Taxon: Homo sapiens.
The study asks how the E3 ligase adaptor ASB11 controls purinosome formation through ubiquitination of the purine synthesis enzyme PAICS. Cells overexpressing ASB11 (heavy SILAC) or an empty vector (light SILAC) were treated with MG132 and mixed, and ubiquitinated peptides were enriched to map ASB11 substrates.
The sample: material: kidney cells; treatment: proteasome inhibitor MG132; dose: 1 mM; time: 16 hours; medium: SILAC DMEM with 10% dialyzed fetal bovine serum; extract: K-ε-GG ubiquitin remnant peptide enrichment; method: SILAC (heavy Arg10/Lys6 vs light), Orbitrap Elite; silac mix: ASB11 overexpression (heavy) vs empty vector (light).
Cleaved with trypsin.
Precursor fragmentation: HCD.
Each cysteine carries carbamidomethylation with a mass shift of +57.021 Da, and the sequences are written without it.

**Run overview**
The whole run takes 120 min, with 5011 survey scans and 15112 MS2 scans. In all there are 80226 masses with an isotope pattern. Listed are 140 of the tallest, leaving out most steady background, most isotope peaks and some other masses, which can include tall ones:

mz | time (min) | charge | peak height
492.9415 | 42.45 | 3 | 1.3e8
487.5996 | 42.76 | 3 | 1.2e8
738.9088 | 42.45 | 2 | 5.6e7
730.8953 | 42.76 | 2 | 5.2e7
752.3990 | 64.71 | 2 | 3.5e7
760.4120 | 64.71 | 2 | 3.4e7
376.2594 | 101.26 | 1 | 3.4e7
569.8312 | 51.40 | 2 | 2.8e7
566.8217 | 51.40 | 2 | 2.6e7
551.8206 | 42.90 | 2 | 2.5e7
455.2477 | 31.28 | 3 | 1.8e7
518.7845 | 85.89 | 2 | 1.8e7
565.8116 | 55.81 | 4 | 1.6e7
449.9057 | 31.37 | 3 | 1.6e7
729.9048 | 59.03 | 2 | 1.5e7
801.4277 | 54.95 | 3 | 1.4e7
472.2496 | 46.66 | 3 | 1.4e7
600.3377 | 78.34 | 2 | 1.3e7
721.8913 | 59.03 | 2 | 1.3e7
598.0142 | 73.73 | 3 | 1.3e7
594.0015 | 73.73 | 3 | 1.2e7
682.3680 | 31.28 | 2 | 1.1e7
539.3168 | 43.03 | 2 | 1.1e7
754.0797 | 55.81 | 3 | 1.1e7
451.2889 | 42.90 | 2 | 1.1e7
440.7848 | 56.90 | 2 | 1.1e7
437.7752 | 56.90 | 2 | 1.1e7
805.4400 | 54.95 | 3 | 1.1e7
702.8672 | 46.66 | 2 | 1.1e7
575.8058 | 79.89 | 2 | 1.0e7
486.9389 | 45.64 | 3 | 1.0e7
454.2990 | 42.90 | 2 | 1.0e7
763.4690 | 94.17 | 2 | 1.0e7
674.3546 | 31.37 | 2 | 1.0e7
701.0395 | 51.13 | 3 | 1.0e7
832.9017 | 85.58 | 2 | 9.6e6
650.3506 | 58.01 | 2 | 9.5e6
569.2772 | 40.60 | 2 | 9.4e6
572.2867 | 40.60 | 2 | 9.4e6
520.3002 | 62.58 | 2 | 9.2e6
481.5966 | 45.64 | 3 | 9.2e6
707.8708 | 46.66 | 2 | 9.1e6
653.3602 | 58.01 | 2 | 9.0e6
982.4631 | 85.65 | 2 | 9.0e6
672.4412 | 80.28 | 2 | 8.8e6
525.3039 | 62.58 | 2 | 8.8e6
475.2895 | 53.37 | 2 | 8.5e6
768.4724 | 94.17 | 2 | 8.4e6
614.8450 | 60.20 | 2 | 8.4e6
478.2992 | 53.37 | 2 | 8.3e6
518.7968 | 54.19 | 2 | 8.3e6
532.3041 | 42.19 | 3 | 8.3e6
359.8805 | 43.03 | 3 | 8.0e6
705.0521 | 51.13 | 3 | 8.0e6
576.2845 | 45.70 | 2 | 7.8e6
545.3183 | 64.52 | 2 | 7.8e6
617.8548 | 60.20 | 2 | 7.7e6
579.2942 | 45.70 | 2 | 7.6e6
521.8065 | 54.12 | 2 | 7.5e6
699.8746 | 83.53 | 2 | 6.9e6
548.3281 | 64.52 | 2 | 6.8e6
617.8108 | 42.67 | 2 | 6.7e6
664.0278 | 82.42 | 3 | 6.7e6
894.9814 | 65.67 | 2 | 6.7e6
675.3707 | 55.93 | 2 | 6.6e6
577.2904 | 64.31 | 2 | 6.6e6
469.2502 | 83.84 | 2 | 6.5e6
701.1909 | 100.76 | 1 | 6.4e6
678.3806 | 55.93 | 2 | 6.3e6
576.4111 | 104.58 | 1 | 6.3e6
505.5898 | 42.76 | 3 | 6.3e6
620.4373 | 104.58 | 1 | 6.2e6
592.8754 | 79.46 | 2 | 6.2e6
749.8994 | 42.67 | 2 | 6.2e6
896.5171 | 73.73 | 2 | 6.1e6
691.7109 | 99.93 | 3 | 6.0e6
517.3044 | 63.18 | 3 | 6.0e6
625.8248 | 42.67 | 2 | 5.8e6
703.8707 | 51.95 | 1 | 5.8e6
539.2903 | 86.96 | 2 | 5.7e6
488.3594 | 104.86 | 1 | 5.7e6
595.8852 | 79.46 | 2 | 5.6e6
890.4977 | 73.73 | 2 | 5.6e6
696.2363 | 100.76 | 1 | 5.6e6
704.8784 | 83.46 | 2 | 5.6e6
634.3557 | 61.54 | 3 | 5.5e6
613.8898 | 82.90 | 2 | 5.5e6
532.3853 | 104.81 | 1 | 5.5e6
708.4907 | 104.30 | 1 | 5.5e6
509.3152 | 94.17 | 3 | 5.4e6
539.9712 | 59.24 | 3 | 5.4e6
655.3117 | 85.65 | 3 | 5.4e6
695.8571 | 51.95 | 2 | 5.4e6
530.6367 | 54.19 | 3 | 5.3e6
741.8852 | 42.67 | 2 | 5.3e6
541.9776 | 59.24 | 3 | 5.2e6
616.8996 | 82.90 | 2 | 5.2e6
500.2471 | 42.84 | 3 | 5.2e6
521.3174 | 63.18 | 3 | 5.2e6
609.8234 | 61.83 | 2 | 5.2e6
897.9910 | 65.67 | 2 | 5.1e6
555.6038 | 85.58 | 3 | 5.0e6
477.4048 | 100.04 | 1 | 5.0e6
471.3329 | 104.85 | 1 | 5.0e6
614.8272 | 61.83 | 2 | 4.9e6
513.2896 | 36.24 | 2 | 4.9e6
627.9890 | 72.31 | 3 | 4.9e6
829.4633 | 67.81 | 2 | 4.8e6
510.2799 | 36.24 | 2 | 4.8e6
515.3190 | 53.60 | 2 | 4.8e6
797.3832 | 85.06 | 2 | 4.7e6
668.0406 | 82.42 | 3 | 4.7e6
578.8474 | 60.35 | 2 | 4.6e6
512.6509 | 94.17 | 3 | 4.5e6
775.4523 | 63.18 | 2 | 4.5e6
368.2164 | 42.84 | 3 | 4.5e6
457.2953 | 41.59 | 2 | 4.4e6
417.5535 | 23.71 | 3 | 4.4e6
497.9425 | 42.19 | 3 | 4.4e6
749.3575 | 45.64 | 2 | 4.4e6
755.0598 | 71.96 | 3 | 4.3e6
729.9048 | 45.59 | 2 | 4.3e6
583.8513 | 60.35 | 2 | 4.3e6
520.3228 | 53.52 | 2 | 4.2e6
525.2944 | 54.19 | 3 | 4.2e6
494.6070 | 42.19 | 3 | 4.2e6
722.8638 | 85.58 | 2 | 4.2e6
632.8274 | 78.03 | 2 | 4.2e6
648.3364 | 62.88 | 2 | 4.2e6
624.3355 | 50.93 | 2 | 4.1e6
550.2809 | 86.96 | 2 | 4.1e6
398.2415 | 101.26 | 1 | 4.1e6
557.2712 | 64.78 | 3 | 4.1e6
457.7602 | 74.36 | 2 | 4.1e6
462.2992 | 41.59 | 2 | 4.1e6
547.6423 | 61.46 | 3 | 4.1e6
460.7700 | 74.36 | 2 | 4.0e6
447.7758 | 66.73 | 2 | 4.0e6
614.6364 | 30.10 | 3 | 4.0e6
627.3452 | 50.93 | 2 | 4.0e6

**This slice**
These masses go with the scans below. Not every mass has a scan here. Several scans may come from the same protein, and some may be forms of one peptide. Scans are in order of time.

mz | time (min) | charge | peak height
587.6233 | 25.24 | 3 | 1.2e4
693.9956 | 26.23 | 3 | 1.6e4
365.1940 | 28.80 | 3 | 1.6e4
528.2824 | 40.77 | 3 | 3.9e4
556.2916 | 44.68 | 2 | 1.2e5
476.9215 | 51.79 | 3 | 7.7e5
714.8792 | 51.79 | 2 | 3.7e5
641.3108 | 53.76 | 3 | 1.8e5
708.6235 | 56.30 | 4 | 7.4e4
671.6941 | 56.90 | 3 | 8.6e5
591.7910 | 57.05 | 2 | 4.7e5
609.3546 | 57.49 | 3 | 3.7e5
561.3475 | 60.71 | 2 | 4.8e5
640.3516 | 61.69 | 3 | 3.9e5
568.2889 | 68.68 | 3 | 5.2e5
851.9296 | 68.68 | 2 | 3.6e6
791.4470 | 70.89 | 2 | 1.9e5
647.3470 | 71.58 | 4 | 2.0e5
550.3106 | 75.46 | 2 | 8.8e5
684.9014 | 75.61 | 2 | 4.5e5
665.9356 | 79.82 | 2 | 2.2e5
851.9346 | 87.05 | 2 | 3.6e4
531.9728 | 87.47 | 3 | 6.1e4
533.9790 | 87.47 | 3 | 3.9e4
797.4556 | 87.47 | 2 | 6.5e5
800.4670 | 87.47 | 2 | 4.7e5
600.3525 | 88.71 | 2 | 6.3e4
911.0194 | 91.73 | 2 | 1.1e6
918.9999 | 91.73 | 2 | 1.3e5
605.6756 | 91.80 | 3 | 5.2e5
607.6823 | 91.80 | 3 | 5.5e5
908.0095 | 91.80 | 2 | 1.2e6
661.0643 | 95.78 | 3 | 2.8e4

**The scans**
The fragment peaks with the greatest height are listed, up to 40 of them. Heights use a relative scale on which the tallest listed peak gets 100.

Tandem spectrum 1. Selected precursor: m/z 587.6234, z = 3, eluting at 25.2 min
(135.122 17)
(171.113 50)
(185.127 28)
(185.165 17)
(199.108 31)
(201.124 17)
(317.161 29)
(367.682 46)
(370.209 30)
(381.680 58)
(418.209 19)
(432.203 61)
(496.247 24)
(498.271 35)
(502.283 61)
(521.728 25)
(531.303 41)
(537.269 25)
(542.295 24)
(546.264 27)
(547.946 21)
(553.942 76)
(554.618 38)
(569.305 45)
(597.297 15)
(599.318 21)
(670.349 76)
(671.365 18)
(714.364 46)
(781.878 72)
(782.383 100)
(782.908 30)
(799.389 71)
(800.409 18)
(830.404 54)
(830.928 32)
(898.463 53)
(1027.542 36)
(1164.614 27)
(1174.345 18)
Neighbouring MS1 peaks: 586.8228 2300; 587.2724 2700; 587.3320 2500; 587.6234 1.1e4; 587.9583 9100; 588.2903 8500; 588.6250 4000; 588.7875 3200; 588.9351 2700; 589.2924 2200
Rank 1: TPGNNLHEVETAQGQR[+10.0083]
P(correct): 0.99
Lower-ranked matches: none
Protein: Probable RNA-binding protein EIF1AD (EIF1AD, Q8N9N8)
Assigned peaks: 171.113 a2+; 185.127 y1+; 199.108 b2+; 367.682 b7++; 370.209 y3+; 432.203 b8++; 496.247 int(PGNNL); 498.271 y4+; 546.264 b10++; 553.942 y15+++; 569.305 y5+; 597.297 b6+; 670.349 y6+; 781.878 y14++; 782.383 y14++ 13C; 799.389 y7+; 830.404 y15++; 898.463 y8+

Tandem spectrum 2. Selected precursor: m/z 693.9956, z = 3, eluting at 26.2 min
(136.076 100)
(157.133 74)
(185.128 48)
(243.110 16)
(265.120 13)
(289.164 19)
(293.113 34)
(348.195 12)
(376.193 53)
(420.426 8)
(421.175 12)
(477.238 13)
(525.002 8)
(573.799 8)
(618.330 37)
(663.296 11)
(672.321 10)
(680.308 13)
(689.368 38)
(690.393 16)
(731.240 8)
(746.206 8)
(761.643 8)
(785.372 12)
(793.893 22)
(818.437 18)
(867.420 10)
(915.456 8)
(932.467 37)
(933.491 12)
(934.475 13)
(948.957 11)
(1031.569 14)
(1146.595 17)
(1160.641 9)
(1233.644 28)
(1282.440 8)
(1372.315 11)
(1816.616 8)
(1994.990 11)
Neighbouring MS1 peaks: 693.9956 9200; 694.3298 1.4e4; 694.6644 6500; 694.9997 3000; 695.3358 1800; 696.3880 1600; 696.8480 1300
Rank 1: ALYEQNQSDVNEAK[+114.0429]SGGR
P(correct): 0.99
Lower-ranked matches: none
Protein: DNA replication complex GINS protein PSF1 (GINS1, Q14691)
Assigned peaks: 136.076 imm(Y); 157.133 a2+; 185.128 b2+; 243.110 int(QN); 265.120 int(YE-CO); 289.164 y3+; 293.113 int(YE); 348.195 b3+; 376.193 y4+; 421.175 int(YEQ); 477.238 b4+; 573.799 y10++; 618.330 y5+; 672.321 y6-NH3+; 689.368 y6+; 793.893 y14-NH3++; 818.437 y7+; 915.456 y8-NH3+; 932.467 y8+; 1031.569 y9+; 1146.595 y10+

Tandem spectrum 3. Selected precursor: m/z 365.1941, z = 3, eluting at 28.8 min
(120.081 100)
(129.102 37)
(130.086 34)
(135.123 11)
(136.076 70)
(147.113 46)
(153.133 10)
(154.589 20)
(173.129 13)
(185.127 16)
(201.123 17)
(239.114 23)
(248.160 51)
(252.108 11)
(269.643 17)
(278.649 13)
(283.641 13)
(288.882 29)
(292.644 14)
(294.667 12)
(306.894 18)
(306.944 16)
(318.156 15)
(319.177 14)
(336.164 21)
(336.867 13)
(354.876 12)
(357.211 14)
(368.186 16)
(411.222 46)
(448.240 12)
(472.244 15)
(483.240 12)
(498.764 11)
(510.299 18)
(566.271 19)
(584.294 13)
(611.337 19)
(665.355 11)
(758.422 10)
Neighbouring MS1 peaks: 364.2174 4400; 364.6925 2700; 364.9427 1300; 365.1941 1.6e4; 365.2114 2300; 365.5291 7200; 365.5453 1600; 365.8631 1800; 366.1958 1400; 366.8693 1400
Rank 1: PTHFTVYTK
P(correct): 0.99
Lower-ranked matches: none
Protein: Filamin-B (FLNB, O75369)
Assigned peaks: 120.081 imm(F); 129.102 y1-H2O+; 130.086 y1-NH3+; 136.076 imm(Y); 147.113 y1+; 173.129 int(TV-CO); 201.123 int(TV); 239.114 int(TH); 248.160 y2+; 283.641 b5-H2O++; 292.644 b5++; 318.156 b3-H2O+; 336.164 b3+; 411.222 y3+; 448.240 y7++; 483.240 b4+; 498.764 y8++; 510.299 y4+; 566.271 b5-H2O+; 584.294 b5+; 611.337 y5+; 665.355 b6-H2O+; 758.422 y6+

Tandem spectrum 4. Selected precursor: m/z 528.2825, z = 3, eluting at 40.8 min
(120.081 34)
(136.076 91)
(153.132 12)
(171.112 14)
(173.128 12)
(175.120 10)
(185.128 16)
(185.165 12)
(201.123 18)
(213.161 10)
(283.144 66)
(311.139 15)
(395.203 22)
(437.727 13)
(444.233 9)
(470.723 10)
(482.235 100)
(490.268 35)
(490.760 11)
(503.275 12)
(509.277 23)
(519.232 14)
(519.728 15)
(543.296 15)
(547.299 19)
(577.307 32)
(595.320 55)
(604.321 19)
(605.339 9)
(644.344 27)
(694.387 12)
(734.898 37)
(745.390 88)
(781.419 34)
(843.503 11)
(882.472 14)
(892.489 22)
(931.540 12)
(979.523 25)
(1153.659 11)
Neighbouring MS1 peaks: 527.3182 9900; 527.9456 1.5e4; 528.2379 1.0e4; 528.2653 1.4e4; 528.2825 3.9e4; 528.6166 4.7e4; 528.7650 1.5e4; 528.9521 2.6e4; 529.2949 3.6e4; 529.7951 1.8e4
Rank 1: [-17.0265]-QK[+114.0429]IHPTSVISGYR
P(correct): 0.99
Lower-ranked matches: none
Protein: T-complex protein 1 subunit alpha (TCP1, P17987)
Assigned peaks: 136.076 imm(Y); 173.128 int(IS-CO); 175.120 y1+; 185.165 int(VI-CO); 201.123 int(IS); 213.161 int(VI); 395.203 y3+; 482.235 y4+; 490.268 y9++; 577.307 y5-H2O+; 595.320 y5+; 604.321 b4+; 694.387 y6+; 781.419 y7+; 882.472 y8+; 979.523 y9+

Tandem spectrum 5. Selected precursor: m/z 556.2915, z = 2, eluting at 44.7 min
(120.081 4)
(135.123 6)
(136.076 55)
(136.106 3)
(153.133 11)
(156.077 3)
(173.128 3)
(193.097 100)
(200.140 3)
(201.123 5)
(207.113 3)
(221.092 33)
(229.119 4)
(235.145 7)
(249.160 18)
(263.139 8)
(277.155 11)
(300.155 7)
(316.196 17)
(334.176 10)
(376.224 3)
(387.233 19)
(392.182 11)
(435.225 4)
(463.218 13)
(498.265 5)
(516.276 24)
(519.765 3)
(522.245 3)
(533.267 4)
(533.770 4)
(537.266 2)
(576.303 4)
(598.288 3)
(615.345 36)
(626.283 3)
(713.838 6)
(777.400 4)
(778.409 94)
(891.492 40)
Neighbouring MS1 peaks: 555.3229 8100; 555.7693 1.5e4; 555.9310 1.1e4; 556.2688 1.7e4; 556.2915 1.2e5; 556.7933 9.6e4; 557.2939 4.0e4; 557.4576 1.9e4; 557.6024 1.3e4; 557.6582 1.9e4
Rank 1: GYIYVEAYK[+6.0201]
P(correct): 0.99
Lower-ranked matches: none
Protein: Transcription elongation factor SPT5 (SUPT5H, O00267)
Assigned peaks: 135.123 y1-H2O+; 136.076 imm(Y); 136.106 y1-NH3+; 153.133 y1+; 193.097 a2+; 201.123 int(VE-CO); 221.092 b2+; 229.119 int(VE); 235.145 int(YV-CO); 249.160 int(YI-CO); 263.139 int(YV); 277.155 int(YI); 300.155 int(VEA); 316.196 y2+; 334.176 b3+; 376.224 int(IYV); 387.233 y3+; 392.182 int(YVE); 463.218 int(YVEA); 498.265 y4-H2O+; 516.276 y4+; 615.345 y5+; 778.409 y6+; 891.492 y7+

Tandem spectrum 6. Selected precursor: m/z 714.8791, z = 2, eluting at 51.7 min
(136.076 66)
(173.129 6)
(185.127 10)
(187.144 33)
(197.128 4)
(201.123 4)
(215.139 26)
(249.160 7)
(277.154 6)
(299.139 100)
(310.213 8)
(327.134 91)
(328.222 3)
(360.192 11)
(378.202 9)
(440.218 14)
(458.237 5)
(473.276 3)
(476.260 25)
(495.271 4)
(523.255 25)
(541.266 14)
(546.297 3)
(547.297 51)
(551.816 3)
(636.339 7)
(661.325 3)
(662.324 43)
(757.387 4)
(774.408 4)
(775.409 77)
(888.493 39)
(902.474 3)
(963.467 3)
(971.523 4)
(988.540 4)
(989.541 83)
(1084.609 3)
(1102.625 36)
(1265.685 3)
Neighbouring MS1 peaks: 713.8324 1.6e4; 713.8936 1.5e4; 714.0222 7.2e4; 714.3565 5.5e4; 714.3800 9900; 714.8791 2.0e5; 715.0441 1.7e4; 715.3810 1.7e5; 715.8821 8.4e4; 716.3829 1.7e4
Rank 1: YYITIIDAPGHR[+10.0083]
P(correct): 0.99
Lower-ranked matches: none
Protein: Elongation factor 1-alpha 2 (EEF1A2, Q05639)
Assigned peaks: 136.076 imm(Y); 185.127 y1+; 187.144 int(IT-CO); 197.128 int(IT-H2O); 215.139 int(IT); 249.160 int(YI-CO); 277.154 int(YI); 299.139 a2+; 310.213 int(ITI-H2O); 327.134 b2+; 328.222 int(ITI); 360.192 int(YIT-H2O); 378.202 int(YIT); 440.218 b3+; 476.260 y4+; 495.271 y9++; 523.255 b4-H2O+; 541.266 b4+; 547.297 y5+; 551.816 y10++; 636.339 b5-H2O+; 662.324 y6+; 775.409 y7+; 888.493 y8+; 971.523 y9-H2O+; 989.541 y9+; 1084.609 y10-H2O+; 1102.625 y10+; 1265.685 y11+

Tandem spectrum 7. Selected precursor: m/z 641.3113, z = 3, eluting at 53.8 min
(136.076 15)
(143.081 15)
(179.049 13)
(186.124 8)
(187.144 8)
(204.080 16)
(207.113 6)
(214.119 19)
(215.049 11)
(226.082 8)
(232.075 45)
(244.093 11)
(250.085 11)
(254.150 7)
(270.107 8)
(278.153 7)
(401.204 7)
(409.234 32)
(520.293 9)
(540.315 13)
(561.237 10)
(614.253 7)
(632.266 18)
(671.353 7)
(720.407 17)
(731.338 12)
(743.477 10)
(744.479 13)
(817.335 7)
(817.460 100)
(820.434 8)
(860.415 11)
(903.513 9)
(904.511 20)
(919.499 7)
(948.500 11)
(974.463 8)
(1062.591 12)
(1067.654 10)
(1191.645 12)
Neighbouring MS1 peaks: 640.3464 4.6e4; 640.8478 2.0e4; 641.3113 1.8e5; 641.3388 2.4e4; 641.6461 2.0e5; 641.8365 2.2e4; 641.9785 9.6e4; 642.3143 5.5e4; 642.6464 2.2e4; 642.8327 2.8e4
Rank 1: ACLDTAVENMPSLK[+114.0429]MK
P(correct): 0.95
Lower-ranked matches: none
Protein: Fatty acid synthase (FASN, P49327)
Assigned peaks: 204.080 a2+; 226.082 int(EN-H2O); 232.075 b2+; 244.093 int(EN); 278.153 y2+; 401.204 int(LDTA); 409.234 y6++; 520.293 y3+; 540.315 int(PSLK[+114.0429]); 561.237 b5+; 614.253 b6-H2O+; 632.266 b6+; 671.353 int(PSLK[+114.0429]M); 720.407 y5+; 731.338 b7+; 817.460 y6+; 948.500 y7+

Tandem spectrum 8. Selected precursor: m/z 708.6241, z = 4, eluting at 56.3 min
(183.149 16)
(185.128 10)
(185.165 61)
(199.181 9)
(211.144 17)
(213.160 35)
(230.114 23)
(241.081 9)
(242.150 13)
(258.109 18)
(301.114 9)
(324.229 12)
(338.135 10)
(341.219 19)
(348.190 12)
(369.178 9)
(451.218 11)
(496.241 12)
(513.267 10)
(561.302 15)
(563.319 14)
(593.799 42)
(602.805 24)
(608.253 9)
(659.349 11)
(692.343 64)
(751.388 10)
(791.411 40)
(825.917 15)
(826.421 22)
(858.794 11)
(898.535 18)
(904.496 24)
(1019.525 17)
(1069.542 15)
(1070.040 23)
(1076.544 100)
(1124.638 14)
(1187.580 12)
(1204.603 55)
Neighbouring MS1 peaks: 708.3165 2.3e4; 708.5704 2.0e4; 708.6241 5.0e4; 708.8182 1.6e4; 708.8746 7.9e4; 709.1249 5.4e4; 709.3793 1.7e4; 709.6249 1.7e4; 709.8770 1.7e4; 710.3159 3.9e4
Rank 1: QEPLLIGSTK[+114.0429]SNMGHPEPASGLAALAK
P(correct): 0.60
Lower-ranked matches: other (confidence 0.40)
Protein: Fatty acid synthase (FASN, P49327), if the peptide is right
Assigned peaks: 230.114 a2+; 241.081 b2-NH3+; 242.150 int(GLA); 258.109 b2+; 324.229 int(PLL); 338.135 b3-NH3+; 451.218 b4-NH3+; 563.319 b5-H2O+; 825.917 y17++; 826.421 y17++ 13C; 858.794 y25+++; 898.535 y10+; 1069.542 y21++; 1070.040 y21++ 13C; 1124.638 y12+

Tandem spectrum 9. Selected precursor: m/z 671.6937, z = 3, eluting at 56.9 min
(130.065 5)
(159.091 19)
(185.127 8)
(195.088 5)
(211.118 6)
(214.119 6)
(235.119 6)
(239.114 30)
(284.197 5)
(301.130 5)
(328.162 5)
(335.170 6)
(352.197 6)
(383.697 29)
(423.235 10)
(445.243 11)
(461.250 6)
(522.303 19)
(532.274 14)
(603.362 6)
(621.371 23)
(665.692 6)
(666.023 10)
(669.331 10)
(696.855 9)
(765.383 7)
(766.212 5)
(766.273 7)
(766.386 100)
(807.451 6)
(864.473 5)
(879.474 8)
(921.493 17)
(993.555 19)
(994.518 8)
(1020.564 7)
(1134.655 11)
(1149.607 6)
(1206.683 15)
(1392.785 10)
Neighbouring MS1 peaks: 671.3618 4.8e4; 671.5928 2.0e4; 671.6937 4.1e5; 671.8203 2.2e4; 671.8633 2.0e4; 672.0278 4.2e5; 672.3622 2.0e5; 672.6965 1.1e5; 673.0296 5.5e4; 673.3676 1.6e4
Rank 1: HTIAVVWGGVNIPHSPYR[+10.0083]
P(correct): 0.99
Lower-ranked matches: none
Protein: Filamin-B (FLNB, O75369)
Assigned peaks: 159.091 imm(W); 185.127 y1+; 211.118 a2+; 214.119 int(VN); 235.119 int(PH); 239.114 b2+; 284.197 int(IAV); 301.130 int(WGG); 328.162 int(GGVN); 335.170 y5++; 352.197 b3+; 383.697 y6++; 423.235 b4+; 445.243 y3+; 461.250 b9++; 522.303 b5+; 532.274 y4+; 603.362 b6-H2O+; 621.371 b6+; 665.692 precursor-H2O+++; 666.023 precursor-NH3+++; 669.331 y5+; 696.855 y12++; 766.386 y6+; 807.451 b7+; 864.473 b8+; 879.474 y7+; 921.493 b9+; 1020.564 b10+; 1149.607 y10+

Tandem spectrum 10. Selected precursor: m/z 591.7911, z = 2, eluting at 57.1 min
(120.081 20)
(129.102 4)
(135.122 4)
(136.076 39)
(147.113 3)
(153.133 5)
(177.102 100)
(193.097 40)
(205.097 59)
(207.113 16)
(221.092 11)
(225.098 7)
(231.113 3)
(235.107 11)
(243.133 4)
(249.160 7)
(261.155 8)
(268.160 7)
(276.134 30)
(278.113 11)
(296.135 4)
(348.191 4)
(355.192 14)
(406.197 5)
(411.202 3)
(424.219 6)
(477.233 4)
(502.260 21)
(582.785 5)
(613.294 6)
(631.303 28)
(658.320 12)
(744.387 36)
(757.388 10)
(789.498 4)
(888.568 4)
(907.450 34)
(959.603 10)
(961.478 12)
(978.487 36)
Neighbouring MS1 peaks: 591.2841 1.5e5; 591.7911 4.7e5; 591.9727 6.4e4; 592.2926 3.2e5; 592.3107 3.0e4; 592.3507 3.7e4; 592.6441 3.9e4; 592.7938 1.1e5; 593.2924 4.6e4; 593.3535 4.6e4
Rank 1: GFAYIEFSDK[+6.0201]
P(correct): 0.99
Lower-ranked matches: none
Protein: Polyadenylate-binding protein 2 (PABPN1, Q86U42) (or a close relative)
Assigned peaks: 120.081 imm(F); 135.122 y1-H2O+; 136.076 imm(Y); 153.133 y1+; 177.102 a2+; 205.097 b2+; 207.113 int(AY-CO); 235.107 int(AY); 243.133 int(IE); 268.160 y2+; 276.134 b3+; 348.191 int(AYI); 355.192 y3+; 406.197 int(YIE); 477.233 int(AYIE); 502.260 y4+; 582.785 precursor-H2O++; 613.294 y5-H2O+; 631.303 y5+; 744.387 y6+; 907.450 y7+; 978.487 y8+

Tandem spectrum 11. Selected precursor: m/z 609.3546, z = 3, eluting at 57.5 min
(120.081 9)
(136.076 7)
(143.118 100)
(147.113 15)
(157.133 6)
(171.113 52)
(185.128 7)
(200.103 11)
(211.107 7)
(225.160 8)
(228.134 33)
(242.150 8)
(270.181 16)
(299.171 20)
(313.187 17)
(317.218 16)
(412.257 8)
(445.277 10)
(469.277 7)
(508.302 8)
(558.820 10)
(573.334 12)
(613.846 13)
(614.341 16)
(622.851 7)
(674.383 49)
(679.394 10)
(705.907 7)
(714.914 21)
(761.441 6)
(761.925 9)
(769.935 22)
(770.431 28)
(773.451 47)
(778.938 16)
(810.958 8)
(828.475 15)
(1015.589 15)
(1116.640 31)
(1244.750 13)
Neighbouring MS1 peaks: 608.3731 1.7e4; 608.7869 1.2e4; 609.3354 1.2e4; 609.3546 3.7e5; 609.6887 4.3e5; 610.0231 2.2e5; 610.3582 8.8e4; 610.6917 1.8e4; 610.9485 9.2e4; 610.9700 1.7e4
Rank 1: GLVQALQTK[+114.0429]VTQQGLK
P(correct): 0.99
Lower-ranked matches: none
Protein: Fatty acid synthase (FASN, P49327)
Assigned peaks: 143.118 a2+; 147.113 y1+; 157.133 int(AL-CO); 171.113 b2+; 185.128 int(AL); 200.103 int(QA); 228.134 int(VQ); 242.150 int(LQ); 270.181 b3+; 299.171 int(VQA); 313.187 int(QAL); 317.218 y3+; 412.257 int(LVQA); 445.277 y4+; 469.277 b5+; 508.302 y8++; 558.820 y9++; 573.334 y5+; 613.846 y10-H2O++; 614.341 y10-NH3++; 622.851 y10++; 674.383 y6+; 679.394 y11++; 705.907 y12-H2O++; 714.914 y12++; 769.935 y13-H2O++; 770.431 y13-NH3++; 773.451 y7+; 778.938 y13++; 828.475 y14++; 1015.589 y8+; 1116.640 y9+

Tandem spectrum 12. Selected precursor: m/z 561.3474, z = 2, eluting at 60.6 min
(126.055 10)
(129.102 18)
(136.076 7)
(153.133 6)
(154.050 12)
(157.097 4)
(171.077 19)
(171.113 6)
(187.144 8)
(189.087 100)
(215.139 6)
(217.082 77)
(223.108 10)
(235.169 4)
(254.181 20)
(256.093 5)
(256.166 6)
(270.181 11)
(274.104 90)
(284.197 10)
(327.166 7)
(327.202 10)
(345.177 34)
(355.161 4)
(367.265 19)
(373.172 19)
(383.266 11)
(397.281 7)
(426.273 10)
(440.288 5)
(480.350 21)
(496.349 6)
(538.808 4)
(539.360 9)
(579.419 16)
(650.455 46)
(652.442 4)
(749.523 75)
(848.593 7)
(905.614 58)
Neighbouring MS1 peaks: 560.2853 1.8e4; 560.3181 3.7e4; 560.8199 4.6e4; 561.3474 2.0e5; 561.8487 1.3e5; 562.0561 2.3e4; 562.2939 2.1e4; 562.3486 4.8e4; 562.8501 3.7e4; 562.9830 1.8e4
Rank 1: SEGVVAVLLTK[+6.0201]
P(correct): 0.99
Lower-ranked matches: none
Protein: Fatty acid synthase (FASN, P49327)
Assigned peaks: 129.102 int(GV-CO); 153.133 y1+; 157.097 int(GV); 171.113 int(VA); 187.144 int(LT-CO); 189.087 a2+; 215.139 int(LT); 217.082 b2+; 254.181 y2+; 256.093 b3-H2O+; 256.166 int(GVV); 270.181 int(VVA); 274.104 b3+; 284.197 int(AVL); 327.202 int(GVVA); 345.177 a4+; 355.161 b4-H2O+; 367.265 y3+; 373.172 b4+; 383.266 int(VAVL); 397.281 int(AVLL); 480.350 y4+; 579.419 y5+; 650.455 y6+; 749.523 y7+; 848.593 y8+; 905.614 y9+

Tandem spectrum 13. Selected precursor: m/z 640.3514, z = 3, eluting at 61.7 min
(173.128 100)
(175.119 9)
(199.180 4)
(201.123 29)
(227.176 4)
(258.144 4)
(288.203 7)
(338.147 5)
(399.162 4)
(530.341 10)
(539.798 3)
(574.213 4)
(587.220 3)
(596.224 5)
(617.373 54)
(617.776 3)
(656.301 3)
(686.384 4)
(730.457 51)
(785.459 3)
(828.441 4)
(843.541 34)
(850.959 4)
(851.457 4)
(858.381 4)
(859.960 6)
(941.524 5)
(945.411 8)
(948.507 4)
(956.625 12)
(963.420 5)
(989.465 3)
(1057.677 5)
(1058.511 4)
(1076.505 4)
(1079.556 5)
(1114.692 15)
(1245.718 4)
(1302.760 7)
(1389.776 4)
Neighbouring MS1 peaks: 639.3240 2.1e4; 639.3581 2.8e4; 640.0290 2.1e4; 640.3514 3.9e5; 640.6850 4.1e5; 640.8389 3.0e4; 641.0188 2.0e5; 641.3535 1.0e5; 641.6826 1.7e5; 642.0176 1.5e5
Rank 1: SLGGGTGSGMGTLLISK[+114.0429]IR
P(correct): 0.75
Lower-ranked matches: SLGGGTGSGMGTLLLSK[+114.0429]IR (confidence 0.25)
Leucine and isoleucine cannot be told apart here.
Protein: Tubulin beta chain (TUBB, P07437) (or a close relative)
Assigned peaks for the leading candidate: 173.128 a2+; 175.119 y1+; 199.180 int(LL-CO); 201.123 b2+; 227.176 int(LL); 258.144 b3+; 288.203 y2+; 530.341 y3+; 617.373 y4+; 656.301 b9-H2O+; 730.457 y5+; 843.541 y6+; 850.959 y17-H2O++; 851.457 y17-NH3++; 859.960 y17++; 945.411 b12-H2O+; 956.625 y7+; 963.420 b12+; 1057.677 y8+; 1076.505 b13+; 1114.692 y9+; 1302.760 y11+; 1389.776 y12+

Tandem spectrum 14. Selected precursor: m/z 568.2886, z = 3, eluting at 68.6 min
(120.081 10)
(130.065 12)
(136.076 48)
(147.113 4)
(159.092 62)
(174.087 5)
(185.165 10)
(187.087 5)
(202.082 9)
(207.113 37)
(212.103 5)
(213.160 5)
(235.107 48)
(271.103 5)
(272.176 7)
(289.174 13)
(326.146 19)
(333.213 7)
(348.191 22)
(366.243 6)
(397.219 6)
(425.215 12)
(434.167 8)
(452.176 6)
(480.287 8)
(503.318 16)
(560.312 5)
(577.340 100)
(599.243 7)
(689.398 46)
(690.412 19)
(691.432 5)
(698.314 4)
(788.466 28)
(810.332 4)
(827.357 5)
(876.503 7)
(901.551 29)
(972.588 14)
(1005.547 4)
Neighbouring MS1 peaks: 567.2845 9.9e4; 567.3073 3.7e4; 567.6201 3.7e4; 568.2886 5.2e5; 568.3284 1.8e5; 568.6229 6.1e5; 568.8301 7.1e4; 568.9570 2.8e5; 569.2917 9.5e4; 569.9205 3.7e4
Rank 1: NSSYFVEWIPNNVK[+6.0201]
P(correct): 0.99
Lower-ranked matches: none
Protein: Tubulin beta chain (TUBB, P07437) (or a close relative)
Assigned peaks: 120.081 imm(F); 136.076 imm(Y); 159.092 imm(W); 174.087 a2+; 202.082 b2+; 212.103 int(PN); 271.103 b3-H2O+; 289.174 y5++; 326.146 int(PNN); 366.243 y3+; 397.219 int(WIP); 425.215 int(PNNV); 434.167 b4-H2O+; 452.176 b4+; 480.287 y4+; 560.312 y5-NH3+; 577.340 y5+; 599.243 b5+; 698.314 b6+; 810.332 b7-NH3+; 827.357 b7+; 876.503 y7+; 1005.547 y8+

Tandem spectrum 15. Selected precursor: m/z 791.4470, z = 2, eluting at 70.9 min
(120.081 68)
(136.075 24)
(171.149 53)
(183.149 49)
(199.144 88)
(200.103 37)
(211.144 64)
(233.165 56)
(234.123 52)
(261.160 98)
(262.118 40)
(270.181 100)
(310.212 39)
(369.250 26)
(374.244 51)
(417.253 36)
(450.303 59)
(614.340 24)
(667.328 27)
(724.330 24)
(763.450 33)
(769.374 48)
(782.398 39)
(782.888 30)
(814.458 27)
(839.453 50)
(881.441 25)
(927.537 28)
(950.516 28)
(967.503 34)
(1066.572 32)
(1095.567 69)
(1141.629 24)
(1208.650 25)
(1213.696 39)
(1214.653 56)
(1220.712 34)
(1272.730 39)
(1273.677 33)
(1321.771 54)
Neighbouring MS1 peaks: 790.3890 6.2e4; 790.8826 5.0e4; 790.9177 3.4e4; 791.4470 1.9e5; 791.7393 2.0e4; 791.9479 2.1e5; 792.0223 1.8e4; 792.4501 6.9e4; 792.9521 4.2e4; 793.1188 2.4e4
Rank 1: VVAVFVQGPAWQFK[+6.0201]
P(correct): 0.99
Lower-ranked matches: none
Protein: Parafibromin (CDC73, Q6P1J9)
Assigned peaks: 120.081 imm(F); 171.149 a2+; 199.144 b2+; 270.181 b3+; 369.250 b4+; 417.253 int(VAVF); 614.340 y4+; 839.453 y7+; 967.503 y8+; 1066.572 y9+

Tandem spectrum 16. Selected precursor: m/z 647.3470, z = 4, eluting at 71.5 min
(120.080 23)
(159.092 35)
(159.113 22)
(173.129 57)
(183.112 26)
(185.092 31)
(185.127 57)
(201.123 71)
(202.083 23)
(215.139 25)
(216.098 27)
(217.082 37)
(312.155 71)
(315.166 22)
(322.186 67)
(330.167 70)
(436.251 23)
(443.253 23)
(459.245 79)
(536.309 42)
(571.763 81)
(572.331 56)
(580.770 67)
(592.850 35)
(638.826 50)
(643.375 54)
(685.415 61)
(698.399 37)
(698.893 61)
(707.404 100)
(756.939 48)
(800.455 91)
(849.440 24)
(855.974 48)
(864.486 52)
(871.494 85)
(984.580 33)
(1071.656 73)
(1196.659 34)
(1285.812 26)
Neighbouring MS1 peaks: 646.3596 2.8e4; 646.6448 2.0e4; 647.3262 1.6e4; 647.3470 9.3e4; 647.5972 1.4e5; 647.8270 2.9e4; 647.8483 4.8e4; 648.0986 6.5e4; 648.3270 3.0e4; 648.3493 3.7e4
Rank 1: LSELSNSQQSVQTLSLWLIHHR[+10.0083]
P(correct): 0.99
Lower-ranked matches: none
Protein: Regulation of nuclear pre-mRNA domain-containing protein 1B (RPRD1B, Q9NQG5) (or a close relative)
Assigned peaks: 159.092 imm(W); 173.129 a2+; 183.112 b2-H2O+; 185.127 y1+; 201.123 b2+; 202.083 int(SN); 215.139 int(TL); 216.098 int(SQ); 217.082 int(SE); 312.155 b3-H2O+; 315.166 int(LSN); 322.186 y2+; 330.167 b3+; 436.251 y6++; 443.253 b4+; 459.245 y3+; 536.309 y8++; 572.331 y4+; 592.850 y9++; 643.375 y10++; 685.415 y5+; 698.399 y11-H2O++; 698.893 y11-NH3++; 707.404 y11++; 756.939 y12++; 800.455 y13++; 855.974 y14-NH3++; 864.486 y14++; 871.494 y6+; 984.580 y7+

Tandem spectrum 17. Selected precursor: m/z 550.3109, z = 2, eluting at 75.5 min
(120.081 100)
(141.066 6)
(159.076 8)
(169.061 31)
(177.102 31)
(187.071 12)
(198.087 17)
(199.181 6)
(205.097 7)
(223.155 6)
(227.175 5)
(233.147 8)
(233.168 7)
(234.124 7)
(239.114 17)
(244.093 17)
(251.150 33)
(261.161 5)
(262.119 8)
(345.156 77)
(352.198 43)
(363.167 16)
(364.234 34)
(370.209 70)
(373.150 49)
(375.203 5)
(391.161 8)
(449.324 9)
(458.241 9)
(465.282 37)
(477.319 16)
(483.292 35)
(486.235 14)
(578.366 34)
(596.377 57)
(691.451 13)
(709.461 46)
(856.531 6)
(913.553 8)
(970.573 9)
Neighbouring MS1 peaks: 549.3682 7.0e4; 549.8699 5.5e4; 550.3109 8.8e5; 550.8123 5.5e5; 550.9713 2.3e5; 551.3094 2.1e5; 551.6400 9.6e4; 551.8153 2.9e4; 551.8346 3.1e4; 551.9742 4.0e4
Rank 1: EGGFLLLHTL
P(correct): 0.99
Lower-ranked matches: none
Protein: Fatty acid synthase (FASN, P49327)
Assigned peaks: 120.081 imm(F); 159.076 a2+; 169.061 b2-H2O+; 177.102 int(GF-CO); 187.071 b2+; 199.181 int(LL-CO); 205.097 int(GF); 223.155 int(LH-CO); 227.175 int(LL); 233.147 y2+; 233.168 int(FL-CO); 239.114 int(HT); 244.093 b3+; 251.150 int(LH); 261.161 int(FL); 262.119 int(GGF); 352.198 y3-H2O+; 363.167 a4+; 364.234 int(LLH); 370.209 y3+; 373.150 b4-H2O+; 375.203 int(GGFL); 391.161 b4+; 465.282 y4-H2O+; 477.319 int(LLLH); 483.292 y4+; 486.235 b5-H2O+; 578.366 y5-H2O+; 596.377 y5+; 691.451 y6-H2O+; 709.461 y6+; 856.531 y7+; 913.553 y8+; 970.573 y9+

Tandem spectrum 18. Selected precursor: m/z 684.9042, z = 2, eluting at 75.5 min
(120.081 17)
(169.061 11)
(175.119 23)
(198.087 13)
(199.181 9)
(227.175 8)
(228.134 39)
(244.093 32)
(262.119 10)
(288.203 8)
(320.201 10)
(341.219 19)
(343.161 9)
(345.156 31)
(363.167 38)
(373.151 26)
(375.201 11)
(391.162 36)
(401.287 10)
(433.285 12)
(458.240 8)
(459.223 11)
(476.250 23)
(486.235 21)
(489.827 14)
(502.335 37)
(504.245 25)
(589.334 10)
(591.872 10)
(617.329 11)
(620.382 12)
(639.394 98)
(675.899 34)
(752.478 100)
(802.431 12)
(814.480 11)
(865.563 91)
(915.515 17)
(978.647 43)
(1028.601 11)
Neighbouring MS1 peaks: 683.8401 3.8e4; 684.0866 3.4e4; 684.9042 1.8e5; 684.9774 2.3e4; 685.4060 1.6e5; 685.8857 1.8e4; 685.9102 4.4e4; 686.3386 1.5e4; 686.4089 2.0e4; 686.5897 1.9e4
Relative to scan 17, the neutral mass is about 269.19 Da heavier. Shared peaks include scan 17's b3+ and b4+. Shifted by that mass: scan 17's y2+ to 502.335 (y4+ here), y3+ to 639.394 (y5+ here), y4+ to 752.478 (y6+ here), y5+ to 865.563 (y7+ here), y6+ to 978.647 (y8+ here).
Rank 1: EGGFLLLHTLLR
P(correct): 0.99
Lower-ranked matches: none
Protein: Fatty acid synthase (FASN, P49327)
Assigned peaks: 120.081 imm(F); 169.061 b2-H2O+; 175.119 y1+; 199.181 int(LL-CO); 227.175 int(LL); 244.093 b3+; 262.119 int(GGF); 288.203 y2+; 363.167 a4+; 373.151 b4-H2O+; 375.201 int(GGFL); 391.162 b4+; 401.287 y3+; 433.285 y7++; 476.250 a5+; 486.235 b5-H2O+; 489.827 y8++; 502.335 y4+; 504.245 b5+; 589.334 a6+; 591.872 y10++; 617.329 b6+; 620.382 y11++; 639.394 y5+; 675.899 precursor-H2O++; 752.478 y6+; 865.563 y7+; 978.647 y8+

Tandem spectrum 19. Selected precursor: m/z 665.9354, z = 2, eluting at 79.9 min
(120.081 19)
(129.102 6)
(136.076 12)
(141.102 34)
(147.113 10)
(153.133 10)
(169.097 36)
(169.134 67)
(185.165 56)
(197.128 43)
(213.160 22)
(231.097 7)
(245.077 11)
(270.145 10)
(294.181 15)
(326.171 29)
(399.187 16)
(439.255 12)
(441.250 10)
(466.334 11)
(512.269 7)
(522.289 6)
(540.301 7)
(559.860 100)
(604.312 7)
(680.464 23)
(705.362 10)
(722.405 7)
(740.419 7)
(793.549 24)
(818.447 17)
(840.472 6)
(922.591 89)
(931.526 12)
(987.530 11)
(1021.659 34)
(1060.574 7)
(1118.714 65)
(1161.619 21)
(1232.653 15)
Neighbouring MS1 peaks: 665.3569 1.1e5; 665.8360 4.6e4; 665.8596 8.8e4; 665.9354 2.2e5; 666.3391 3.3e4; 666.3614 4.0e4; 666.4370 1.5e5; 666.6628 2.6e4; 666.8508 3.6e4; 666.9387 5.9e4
Rank 1: IVPVEITISLLK[+6.0201]
P(correct): 0.99
Lower-ranked matches: none
Protein: UMP-CMP kinase (CMPK1, P30085)
Assigned peaks: 153.133 y1+; 169.134 int(VP-CO); 185.165 a2+; 197.128 int(VP); 213.160 b2+; 326.171 int(PVE); 439.255 int(PVEI); 466.334 y4+; 540.301 int(PVEIT); 559.860 y10++; 680.464 y6+; 793.549 y7+; 922.591 y8+; 1021.659 y9+; 1118.714 y10+

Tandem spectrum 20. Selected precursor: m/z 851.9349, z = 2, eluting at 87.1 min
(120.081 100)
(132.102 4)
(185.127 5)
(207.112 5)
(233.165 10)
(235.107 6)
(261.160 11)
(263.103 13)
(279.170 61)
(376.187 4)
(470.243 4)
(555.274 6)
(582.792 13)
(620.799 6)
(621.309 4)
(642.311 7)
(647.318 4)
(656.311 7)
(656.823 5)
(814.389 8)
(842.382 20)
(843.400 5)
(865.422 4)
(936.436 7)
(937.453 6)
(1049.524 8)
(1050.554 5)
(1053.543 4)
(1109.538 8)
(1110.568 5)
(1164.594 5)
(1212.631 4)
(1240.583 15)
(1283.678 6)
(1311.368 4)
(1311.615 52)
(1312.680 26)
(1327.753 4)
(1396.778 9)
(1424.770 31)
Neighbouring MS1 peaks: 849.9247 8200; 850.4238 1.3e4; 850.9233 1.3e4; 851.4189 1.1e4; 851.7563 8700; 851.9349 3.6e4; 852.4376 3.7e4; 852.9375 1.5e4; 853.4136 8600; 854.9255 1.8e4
Rank 1: FDLSQNHPLGMAIFL
P(correct): 0.99
Lower-ranked matches: none
Protein: Fatty acid synthase (FASN, P49327)
Assigned peaks: 120.081 imm(F); 132.102 y1+; 185.127 int(AI); 235.107 a2+; 261.160 y2-H2O+; 263.103 b2+; 279.170 y2+; 376.187 b3+; 470.243 int(PLGMA); 555.274 b10++; 656.311 b12++; 656.823 b12++ 13C; 814.389 a7+; 842.382 b7+; 1109.538 b10+; 1240.583 b11+; 1311.615 b12+

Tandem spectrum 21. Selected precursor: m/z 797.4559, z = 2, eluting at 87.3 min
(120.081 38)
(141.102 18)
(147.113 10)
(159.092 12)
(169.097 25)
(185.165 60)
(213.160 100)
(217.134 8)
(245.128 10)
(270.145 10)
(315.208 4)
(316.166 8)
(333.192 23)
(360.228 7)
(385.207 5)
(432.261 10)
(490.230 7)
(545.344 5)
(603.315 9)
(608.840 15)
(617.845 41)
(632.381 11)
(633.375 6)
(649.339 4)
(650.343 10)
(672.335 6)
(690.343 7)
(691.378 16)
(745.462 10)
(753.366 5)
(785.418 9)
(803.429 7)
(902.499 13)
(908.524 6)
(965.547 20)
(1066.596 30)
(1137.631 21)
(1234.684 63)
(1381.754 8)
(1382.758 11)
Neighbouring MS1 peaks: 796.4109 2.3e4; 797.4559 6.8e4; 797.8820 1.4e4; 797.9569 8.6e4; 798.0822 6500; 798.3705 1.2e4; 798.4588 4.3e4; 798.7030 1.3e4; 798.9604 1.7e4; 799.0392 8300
Rank 1: VLFPATGYLSIVWK
P(correct): 0.99
Lower-ranked matches: none
Protein: Fatty acid synthase (FASN, P49327)
Assigned peaks: 120.081 imm(F); 141.102 int(PA-CO); 147.113 y1+; 159.092 imm(W); 169.097 int(PA); 185.165 a2+; 213.160 b2+; 217.134 int(FP-CO); 245.128 int(FP); 270.145 int(PAT); 316.166 y2-NH3+; 333.192 y2+; 360.228 b3+; 432.261 y3+; 490.230 int(PATGY); 545.344 y4+; 603.315 int(PATGYL); 608.840 y11-H2O++; 617.845 y11++; 632.381 y5+; 633.375 y5+ 13C; 691.378 y12++; 745.462 y6+; 908.524 y7+; 965.547 y8+; 1066.596 y9+; 1137.631 y10+; 1234.684 y11+; 1381.754 y12+; 1382.758 y12+ 13C

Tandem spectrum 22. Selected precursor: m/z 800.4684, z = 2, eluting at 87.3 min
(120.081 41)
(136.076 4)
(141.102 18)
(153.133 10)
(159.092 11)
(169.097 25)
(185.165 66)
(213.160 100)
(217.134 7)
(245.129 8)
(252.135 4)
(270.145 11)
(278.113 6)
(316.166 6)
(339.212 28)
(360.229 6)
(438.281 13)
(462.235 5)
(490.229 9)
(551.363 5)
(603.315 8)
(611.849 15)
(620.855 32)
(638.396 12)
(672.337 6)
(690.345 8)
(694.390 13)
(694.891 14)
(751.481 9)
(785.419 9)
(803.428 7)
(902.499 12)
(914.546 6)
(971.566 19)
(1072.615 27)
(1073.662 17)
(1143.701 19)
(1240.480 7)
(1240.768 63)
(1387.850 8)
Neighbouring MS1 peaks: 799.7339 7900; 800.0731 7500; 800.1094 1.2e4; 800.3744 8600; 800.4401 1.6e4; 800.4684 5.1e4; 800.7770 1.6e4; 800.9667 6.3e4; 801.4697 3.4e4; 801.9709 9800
Against scan 21, the neutral mass is about 6.02 Da heavier. Recurring here: that scan's b2+ and b3+. Moved by the same mass: scan 21's y1+ to 153.133, y2+ to 339.212, y3+ to 438.281, y4+ to 551.363, y5+ to 638.396.
Rank 1: VLFPATGYLSIVWK[+6.0201]
P(correct): 0.99
Lower-ranked matches: none
Protein: Fatty acid synthase (FASN, P49327)
Assigned peaks: 120.081 imm(F); 136.076 imm(Y); 141.102 int(PA-CO); 153.133 y1+; 159.092 imm(W); 169.097 int(PA); 185.165 a2+; 213.160 b2+; 217.134 int(FP-CO); 245.129 int(FP); 252.135 int(PAT-H2O); 270.145 int(PAT); 316.166 int(FPA); 339.212 y2+; 360.229 b3+; 438.281 y3+; 490.229 int(PATGY); 551.363 y4+; 603.315 int(PATGYL); 611.849 y11-H2O++; 620.855 y11++; 638.396 y5+; 694.390 y12++; 694.891 y12++ 13C; 751.481 y6+; 914.546 y7+; 971.566 y8+; 1072.615 y9+

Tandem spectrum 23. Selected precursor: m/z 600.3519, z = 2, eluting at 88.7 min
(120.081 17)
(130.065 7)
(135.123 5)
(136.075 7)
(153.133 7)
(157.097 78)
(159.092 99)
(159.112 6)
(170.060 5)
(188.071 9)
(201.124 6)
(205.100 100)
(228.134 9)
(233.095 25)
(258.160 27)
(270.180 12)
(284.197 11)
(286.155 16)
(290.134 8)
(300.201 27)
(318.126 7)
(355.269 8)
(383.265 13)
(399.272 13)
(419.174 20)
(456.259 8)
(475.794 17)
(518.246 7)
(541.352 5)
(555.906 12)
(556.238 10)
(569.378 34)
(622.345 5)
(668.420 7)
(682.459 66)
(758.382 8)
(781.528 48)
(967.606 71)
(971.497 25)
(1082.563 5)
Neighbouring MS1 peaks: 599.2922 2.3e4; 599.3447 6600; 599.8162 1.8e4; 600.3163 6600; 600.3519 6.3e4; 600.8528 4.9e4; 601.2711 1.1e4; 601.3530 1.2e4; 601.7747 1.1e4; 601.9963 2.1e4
Rank 1: TMWVIGLVFK[+6.0201]
P(correct): 0.99
Lower-ranked matches: none
Protein: Poly(A) polymerase alpha (PAPOLA, P51003)
Assigned peaks: 120.081 imm(F); 135.123 y1-H2O+; 153.133 y1+; 159.092 imm(W); 205.100 a2+; 233.095 b2+; 258.160 int(WV-CO); 270.180 int(VIG); 284.197 int(IGL); 286.155 int(WV); 290.134 int(MW-CO); 300.201 y2+; 318.126 int(MW); 383.265 int(VIGL); 399.272 y3+; 419.174 b3+; 456.259 int(WVIG); 475.794 y8-NH3++; 518.246 b4+; 569.378 y5+; 682.459 y6+; 781.528 y7+; 967.606 y8+

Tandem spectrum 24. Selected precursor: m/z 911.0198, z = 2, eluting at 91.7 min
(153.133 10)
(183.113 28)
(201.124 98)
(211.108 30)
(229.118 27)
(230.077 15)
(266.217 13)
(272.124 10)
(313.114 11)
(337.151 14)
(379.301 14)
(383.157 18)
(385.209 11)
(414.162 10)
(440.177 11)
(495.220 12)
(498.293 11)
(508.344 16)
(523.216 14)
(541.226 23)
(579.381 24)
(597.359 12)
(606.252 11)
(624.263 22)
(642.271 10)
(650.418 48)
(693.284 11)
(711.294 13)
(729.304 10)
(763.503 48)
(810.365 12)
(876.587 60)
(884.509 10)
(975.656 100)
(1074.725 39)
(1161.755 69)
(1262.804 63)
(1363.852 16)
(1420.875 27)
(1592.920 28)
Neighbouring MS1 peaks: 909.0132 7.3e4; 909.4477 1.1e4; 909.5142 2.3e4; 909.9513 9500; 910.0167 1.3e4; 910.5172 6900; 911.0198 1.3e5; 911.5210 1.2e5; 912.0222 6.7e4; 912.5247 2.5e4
Rank 1: EVGDGTTSVVIIAAELLK[+6.0201]
P(correct): 0.99
Lower-ranked matches: none
Protein: T-complex protein 1 subunit alpha (TCP1, P17987)
Assigned peaks: 153.133 y1+; 201.124 a2+; 211.108 b2-H2O+; 229.118 b2+; 230.077 int(GDG); 266.217 y2+; 272.124 int(VGD); 379.301 y3+; 383.157 b4-H2O+; 385.209 int(IAAE); 440.177 b5-H2O+; 508.344 y4+; 541.226 b6-H2O+; 579.381 y5+; 642.271 b7-H2O+; 650.418 y6+; 729.304 b8-H2O+; 763.503 y7+; 876.587 y8+; 975.656 y9+; 1074.725 y10+; 1161.755 y11+; 1262.804 y12+; 1363.852 y13+; 1420.875 y14+; 1592.920 y16+

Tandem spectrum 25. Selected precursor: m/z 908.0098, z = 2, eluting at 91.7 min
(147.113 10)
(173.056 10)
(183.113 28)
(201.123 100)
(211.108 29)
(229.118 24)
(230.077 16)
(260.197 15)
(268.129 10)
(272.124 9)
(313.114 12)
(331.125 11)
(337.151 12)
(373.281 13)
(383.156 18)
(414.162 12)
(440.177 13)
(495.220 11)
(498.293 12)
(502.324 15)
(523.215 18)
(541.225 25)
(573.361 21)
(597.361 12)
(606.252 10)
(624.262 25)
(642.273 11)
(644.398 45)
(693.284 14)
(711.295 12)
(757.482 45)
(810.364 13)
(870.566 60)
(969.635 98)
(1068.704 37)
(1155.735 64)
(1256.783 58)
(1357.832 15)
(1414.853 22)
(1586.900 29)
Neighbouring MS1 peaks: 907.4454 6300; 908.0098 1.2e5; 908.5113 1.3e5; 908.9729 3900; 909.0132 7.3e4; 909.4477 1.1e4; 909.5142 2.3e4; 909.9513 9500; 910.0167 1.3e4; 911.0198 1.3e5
Relative to scan 24, the neutral mass is about 6.02 Da lighter. Recurring here: that scan's b2+. Shifted by that mass: that scan's y1+ to 147.113, y2+ to 260.197, y3+ to 373.281, y4+ to 502.324, y5+ to 573.361.
Rank 1: EVGDGTTSVVIIAAELLK
P(correct): 0.99
Lower-ranked matches: none
Protein: T-complex protein 1 subunit alpha (TCP1, P17987)
Assigned peaks: 147.113 y1+; 173.056 int(GD); 201.123 a2+; 211.108 b2-H2O+; 229.118 b2+; 230.077 int(GDG); 260.197 y2+; 268.129 b3-H2O+; 272.124 int(VGD); 331.125 int(GDGT); 373.281 y3+; 383.156 b4-H2O+; 440.177 b5-H2O+; 502.324 y4+; 541.225 b6-H2O+; 573.361 y5+; 642.273 b7-H2O+; 644.398 y6+; 757.482 y7+; 870.566 y8+; 969.635 y9+; 1068.704 y10+; 1155.735 y11+; 1256.783 y12+; 1357.832 y13+; 1414.853 y14+; 1586.900 y16+

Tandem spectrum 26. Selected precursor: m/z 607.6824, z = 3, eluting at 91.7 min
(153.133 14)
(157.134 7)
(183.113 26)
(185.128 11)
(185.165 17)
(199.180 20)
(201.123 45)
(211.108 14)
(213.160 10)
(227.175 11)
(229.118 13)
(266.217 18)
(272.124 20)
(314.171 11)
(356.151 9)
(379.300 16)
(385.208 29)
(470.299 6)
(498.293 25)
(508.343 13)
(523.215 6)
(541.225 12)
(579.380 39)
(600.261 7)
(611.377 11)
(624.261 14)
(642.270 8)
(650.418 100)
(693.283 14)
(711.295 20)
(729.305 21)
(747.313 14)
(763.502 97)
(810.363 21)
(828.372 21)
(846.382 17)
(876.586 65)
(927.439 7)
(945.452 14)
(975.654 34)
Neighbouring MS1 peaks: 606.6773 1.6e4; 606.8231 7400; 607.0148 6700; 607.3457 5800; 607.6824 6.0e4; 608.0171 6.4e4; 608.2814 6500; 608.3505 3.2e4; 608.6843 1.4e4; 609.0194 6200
Same neutral mass as scan 24, in a different charge state and at about the same time. Recurring here: that scan's y2+, y3+, y4+, y5+, y6+, y7+, y8+ and y9+.
Rank 1: EVGDGTTSVVIIAAELLK[+6.0201]
P(correct): 0.99
Lower-ranked matches: none
Protein: T-complex protein 1 subunit alpha (TCP1, P17987)
Assigned peaks: 153.133 y1+; 157.134 int(IA-CO); 185.128 int(IA); 185.165 int(VI-CO); 199.180 int(II-CO); 201.123 a2+; 211.108 b2-H2O+; 213.160 int(VI); 227.175 int(II); 229.118 b2+; 266.217 y2+; 272.124 int(VGD); 314.171 int(AEL); 379.300 y3+; 385.208 int(IAAE); 508.343 y4+; 541.225 b6-H2O+; 579.380 y5+; 642.270 b7-H2O+; 650.418 y6+; 729.305 b8-H2O+; 747.313 b8+; 763.502 y7+; 828.372 b9-H2O+; 846.382 b9+; 876.586 y8+; 927.439 b10-H2O+; 945.452 b10+; 975.654 y9+

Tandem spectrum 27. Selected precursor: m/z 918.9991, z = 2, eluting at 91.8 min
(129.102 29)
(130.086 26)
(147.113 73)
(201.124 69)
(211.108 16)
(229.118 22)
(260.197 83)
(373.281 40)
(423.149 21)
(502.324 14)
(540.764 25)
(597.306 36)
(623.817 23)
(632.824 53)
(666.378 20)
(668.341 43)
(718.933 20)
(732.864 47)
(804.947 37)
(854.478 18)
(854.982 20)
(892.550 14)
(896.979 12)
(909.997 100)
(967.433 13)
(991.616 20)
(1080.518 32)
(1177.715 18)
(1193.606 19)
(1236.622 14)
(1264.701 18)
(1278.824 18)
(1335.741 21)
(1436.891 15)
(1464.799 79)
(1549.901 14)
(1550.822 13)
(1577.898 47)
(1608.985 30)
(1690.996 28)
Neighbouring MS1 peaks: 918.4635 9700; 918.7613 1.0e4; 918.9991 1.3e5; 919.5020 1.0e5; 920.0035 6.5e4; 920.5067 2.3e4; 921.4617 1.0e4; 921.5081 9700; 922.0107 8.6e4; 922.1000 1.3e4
Rank 1: none found

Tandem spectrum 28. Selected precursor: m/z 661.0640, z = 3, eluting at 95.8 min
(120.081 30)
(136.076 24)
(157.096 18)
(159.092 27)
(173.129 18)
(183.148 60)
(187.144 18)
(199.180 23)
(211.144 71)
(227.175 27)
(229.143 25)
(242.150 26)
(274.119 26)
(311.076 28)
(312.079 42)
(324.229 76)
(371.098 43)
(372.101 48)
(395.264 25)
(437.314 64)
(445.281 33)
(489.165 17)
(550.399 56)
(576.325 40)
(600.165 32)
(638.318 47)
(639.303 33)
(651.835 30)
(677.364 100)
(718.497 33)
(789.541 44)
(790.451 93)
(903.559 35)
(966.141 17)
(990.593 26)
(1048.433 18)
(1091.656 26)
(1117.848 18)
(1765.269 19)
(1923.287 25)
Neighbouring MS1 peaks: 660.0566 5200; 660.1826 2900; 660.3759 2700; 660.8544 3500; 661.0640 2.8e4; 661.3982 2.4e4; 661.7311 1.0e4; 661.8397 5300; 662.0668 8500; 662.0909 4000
Rank 1: PIIIIPAATTSLITMLNAK
P(correct): 0.99
Lower-ranked matches: none
Protein: Parafibromin (CDC73, Q6P1J9)
Assigned peaks: 183.148 a2+; 199.180 int(II-CO); 211.144 b2+; 227.175 int(II); 324.229 b3+; 395.264 int(IIPA); 437.314 b4+; 445.281 y4+; 550.399 b5+; 576.325 y5+; 677.364 y6+; 718.497 b7+; 789.541 b8+; 790.451 y7+; 903.559 y8+; 990.593 y9+; 1091.656 y10+

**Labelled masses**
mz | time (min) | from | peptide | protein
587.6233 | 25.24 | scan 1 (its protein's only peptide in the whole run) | TPGNNLHEVETAQGQR[+10.0083] | EIF1AD (rests on one peptide)
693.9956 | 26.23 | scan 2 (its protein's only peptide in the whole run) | ALYEQNQSDVNEAK[+114.0429]SGGR | GINS1 (rests on one peptide)
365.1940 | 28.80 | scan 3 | PTHFTVYTK | FLNB
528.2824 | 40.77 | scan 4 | [-17.0265]-QK[+114.0429]IHPTSVISGYR | TCP1
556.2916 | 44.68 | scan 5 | GYIYVEAYK[+6.0201] | SUPT5H
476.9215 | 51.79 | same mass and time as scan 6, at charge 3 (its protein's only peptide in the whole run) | YYITIIDAPGHR[+10.0083] | EEF1A2 (rests on one peptide)
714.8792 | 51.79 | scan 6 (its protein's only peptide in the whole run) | YYITIIDAPGHR[+10.0083] | EEF1A2 (rests on one peptide)
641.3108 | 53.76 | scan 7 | ACLDTAVENMPSLK[+114.0429]MK | FASN
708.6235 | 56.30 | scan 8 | QEPLLIGSTK[+114.0429]SNMGHPEPASGLAALAK (uncertain) | FASN, if the peptide is right
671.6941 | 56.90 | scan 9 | HTIAVVWGGVNIPHSPYR[+10.0083] | FLNB
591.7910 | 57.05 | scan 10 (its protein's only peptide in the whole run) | GFAYIEFSDK[+6.0201] | PABPN1 (or a close relative) (rests on one peptide)
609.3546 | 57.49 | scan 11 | GLVQALQTK[+114.0429]VTQQGLK | FASN
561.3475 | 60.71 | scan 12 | SEGVVAVLLTK[+6.0201] | FASN
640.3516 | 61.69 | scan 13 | SLGGGTGSGMGTLLISK[+114.0429]IR (I or L uncertain) | TUBB (or a close relative)
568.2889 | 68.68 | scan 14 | NSSYFVEWIPNNVK[+6.0201] | TUBB (or a close relative)
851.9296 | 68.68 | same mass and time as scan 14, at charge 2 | NSSYFVEWIPNNVK[+6.0201] | TUBB (or a close relative)
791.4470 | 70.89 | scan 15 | VVAVFVQGPAWQFK[+6.0201] | CDC73
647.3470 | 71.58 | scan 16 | LSELSNSQQSVQTLSLWLIHHR[+10.0083] | RPRD1B (or a close relative)
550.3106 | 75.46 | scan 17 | EGGFLLLHTL | FASN
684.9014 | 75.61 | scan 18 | EGGFLLLHTLLR | FASN
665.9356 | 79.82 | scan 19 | IVPVEITISLLK[+6.0201] | CMPK1
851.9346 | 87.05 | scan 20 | FDLSQNHPLGMAIFL | FASN
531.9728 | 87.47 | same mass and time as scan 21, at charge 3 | VLFPATGYLSIVWK | FASN
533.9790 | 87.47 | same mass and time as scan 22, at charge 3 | VLFPATGYLSIVWK[+6.0201] | FASN
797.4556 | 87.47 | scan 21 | VLFPATGYLSIVWK | FASN
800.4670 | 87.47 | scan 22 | VLFPATGYLSIVWK[+6.0201] | FASN
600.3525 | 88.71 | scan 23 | TMWVIGLVFK[+6.0201] | PAPOLA
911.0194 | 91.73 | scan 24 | EVGDGTTSVVIIAAELLK[+6.0201] | TCP1
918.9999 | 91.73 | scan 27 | not assigned | -
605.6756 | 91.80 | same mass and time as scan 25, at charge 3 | EVGDGTTSVVIIAAELLK | TCP1
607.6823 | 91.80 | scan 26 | EVGDGTTSVVIIAAELLK[+6.0201] | TCP1
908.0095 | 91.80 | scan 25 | EVGDGTTSVVIIAAELLK | TCP1
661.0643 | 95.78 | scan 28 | PIIIIPAATTSLITMLNAK | CDC73

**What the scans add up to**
- Scans 3 and 9: 2 peptides of Filamin-B (FLNB, O75369). These scans cover residues 716-733 and 865-873 of its 2602 residues.
- Scans 4, 24, 25 and 26: 2 peptides of T-complex protein 1 subunit alpha (TCP1, P17987). These scans cover residues 85-102 and 110-122 of its 556 residues.
- Scans 7, 11, 12, 17, 18, 20, 21 and 22: 7 peptides of Fatty acid synthase (FASN, P49327). These scans cover residues 225-235, 884-897, 1143-1158, 1226-1241, 1338-1349 and 1772-1786 of its 2511 residues. Scan 8 may belong here too.
- Scans 13 and 14: 2 peptides of Tubulin beta chain (TUBB, P07437). These scans cover residues 138-156 and 337-350 of its 444 residues. Each could also come from a close relative.
- Scans 15 and 28: 2 peptides of Parafibromin (CDC73, Q6P1J9). These scans cover residues 360-378 and 442-455 of its 531 residues.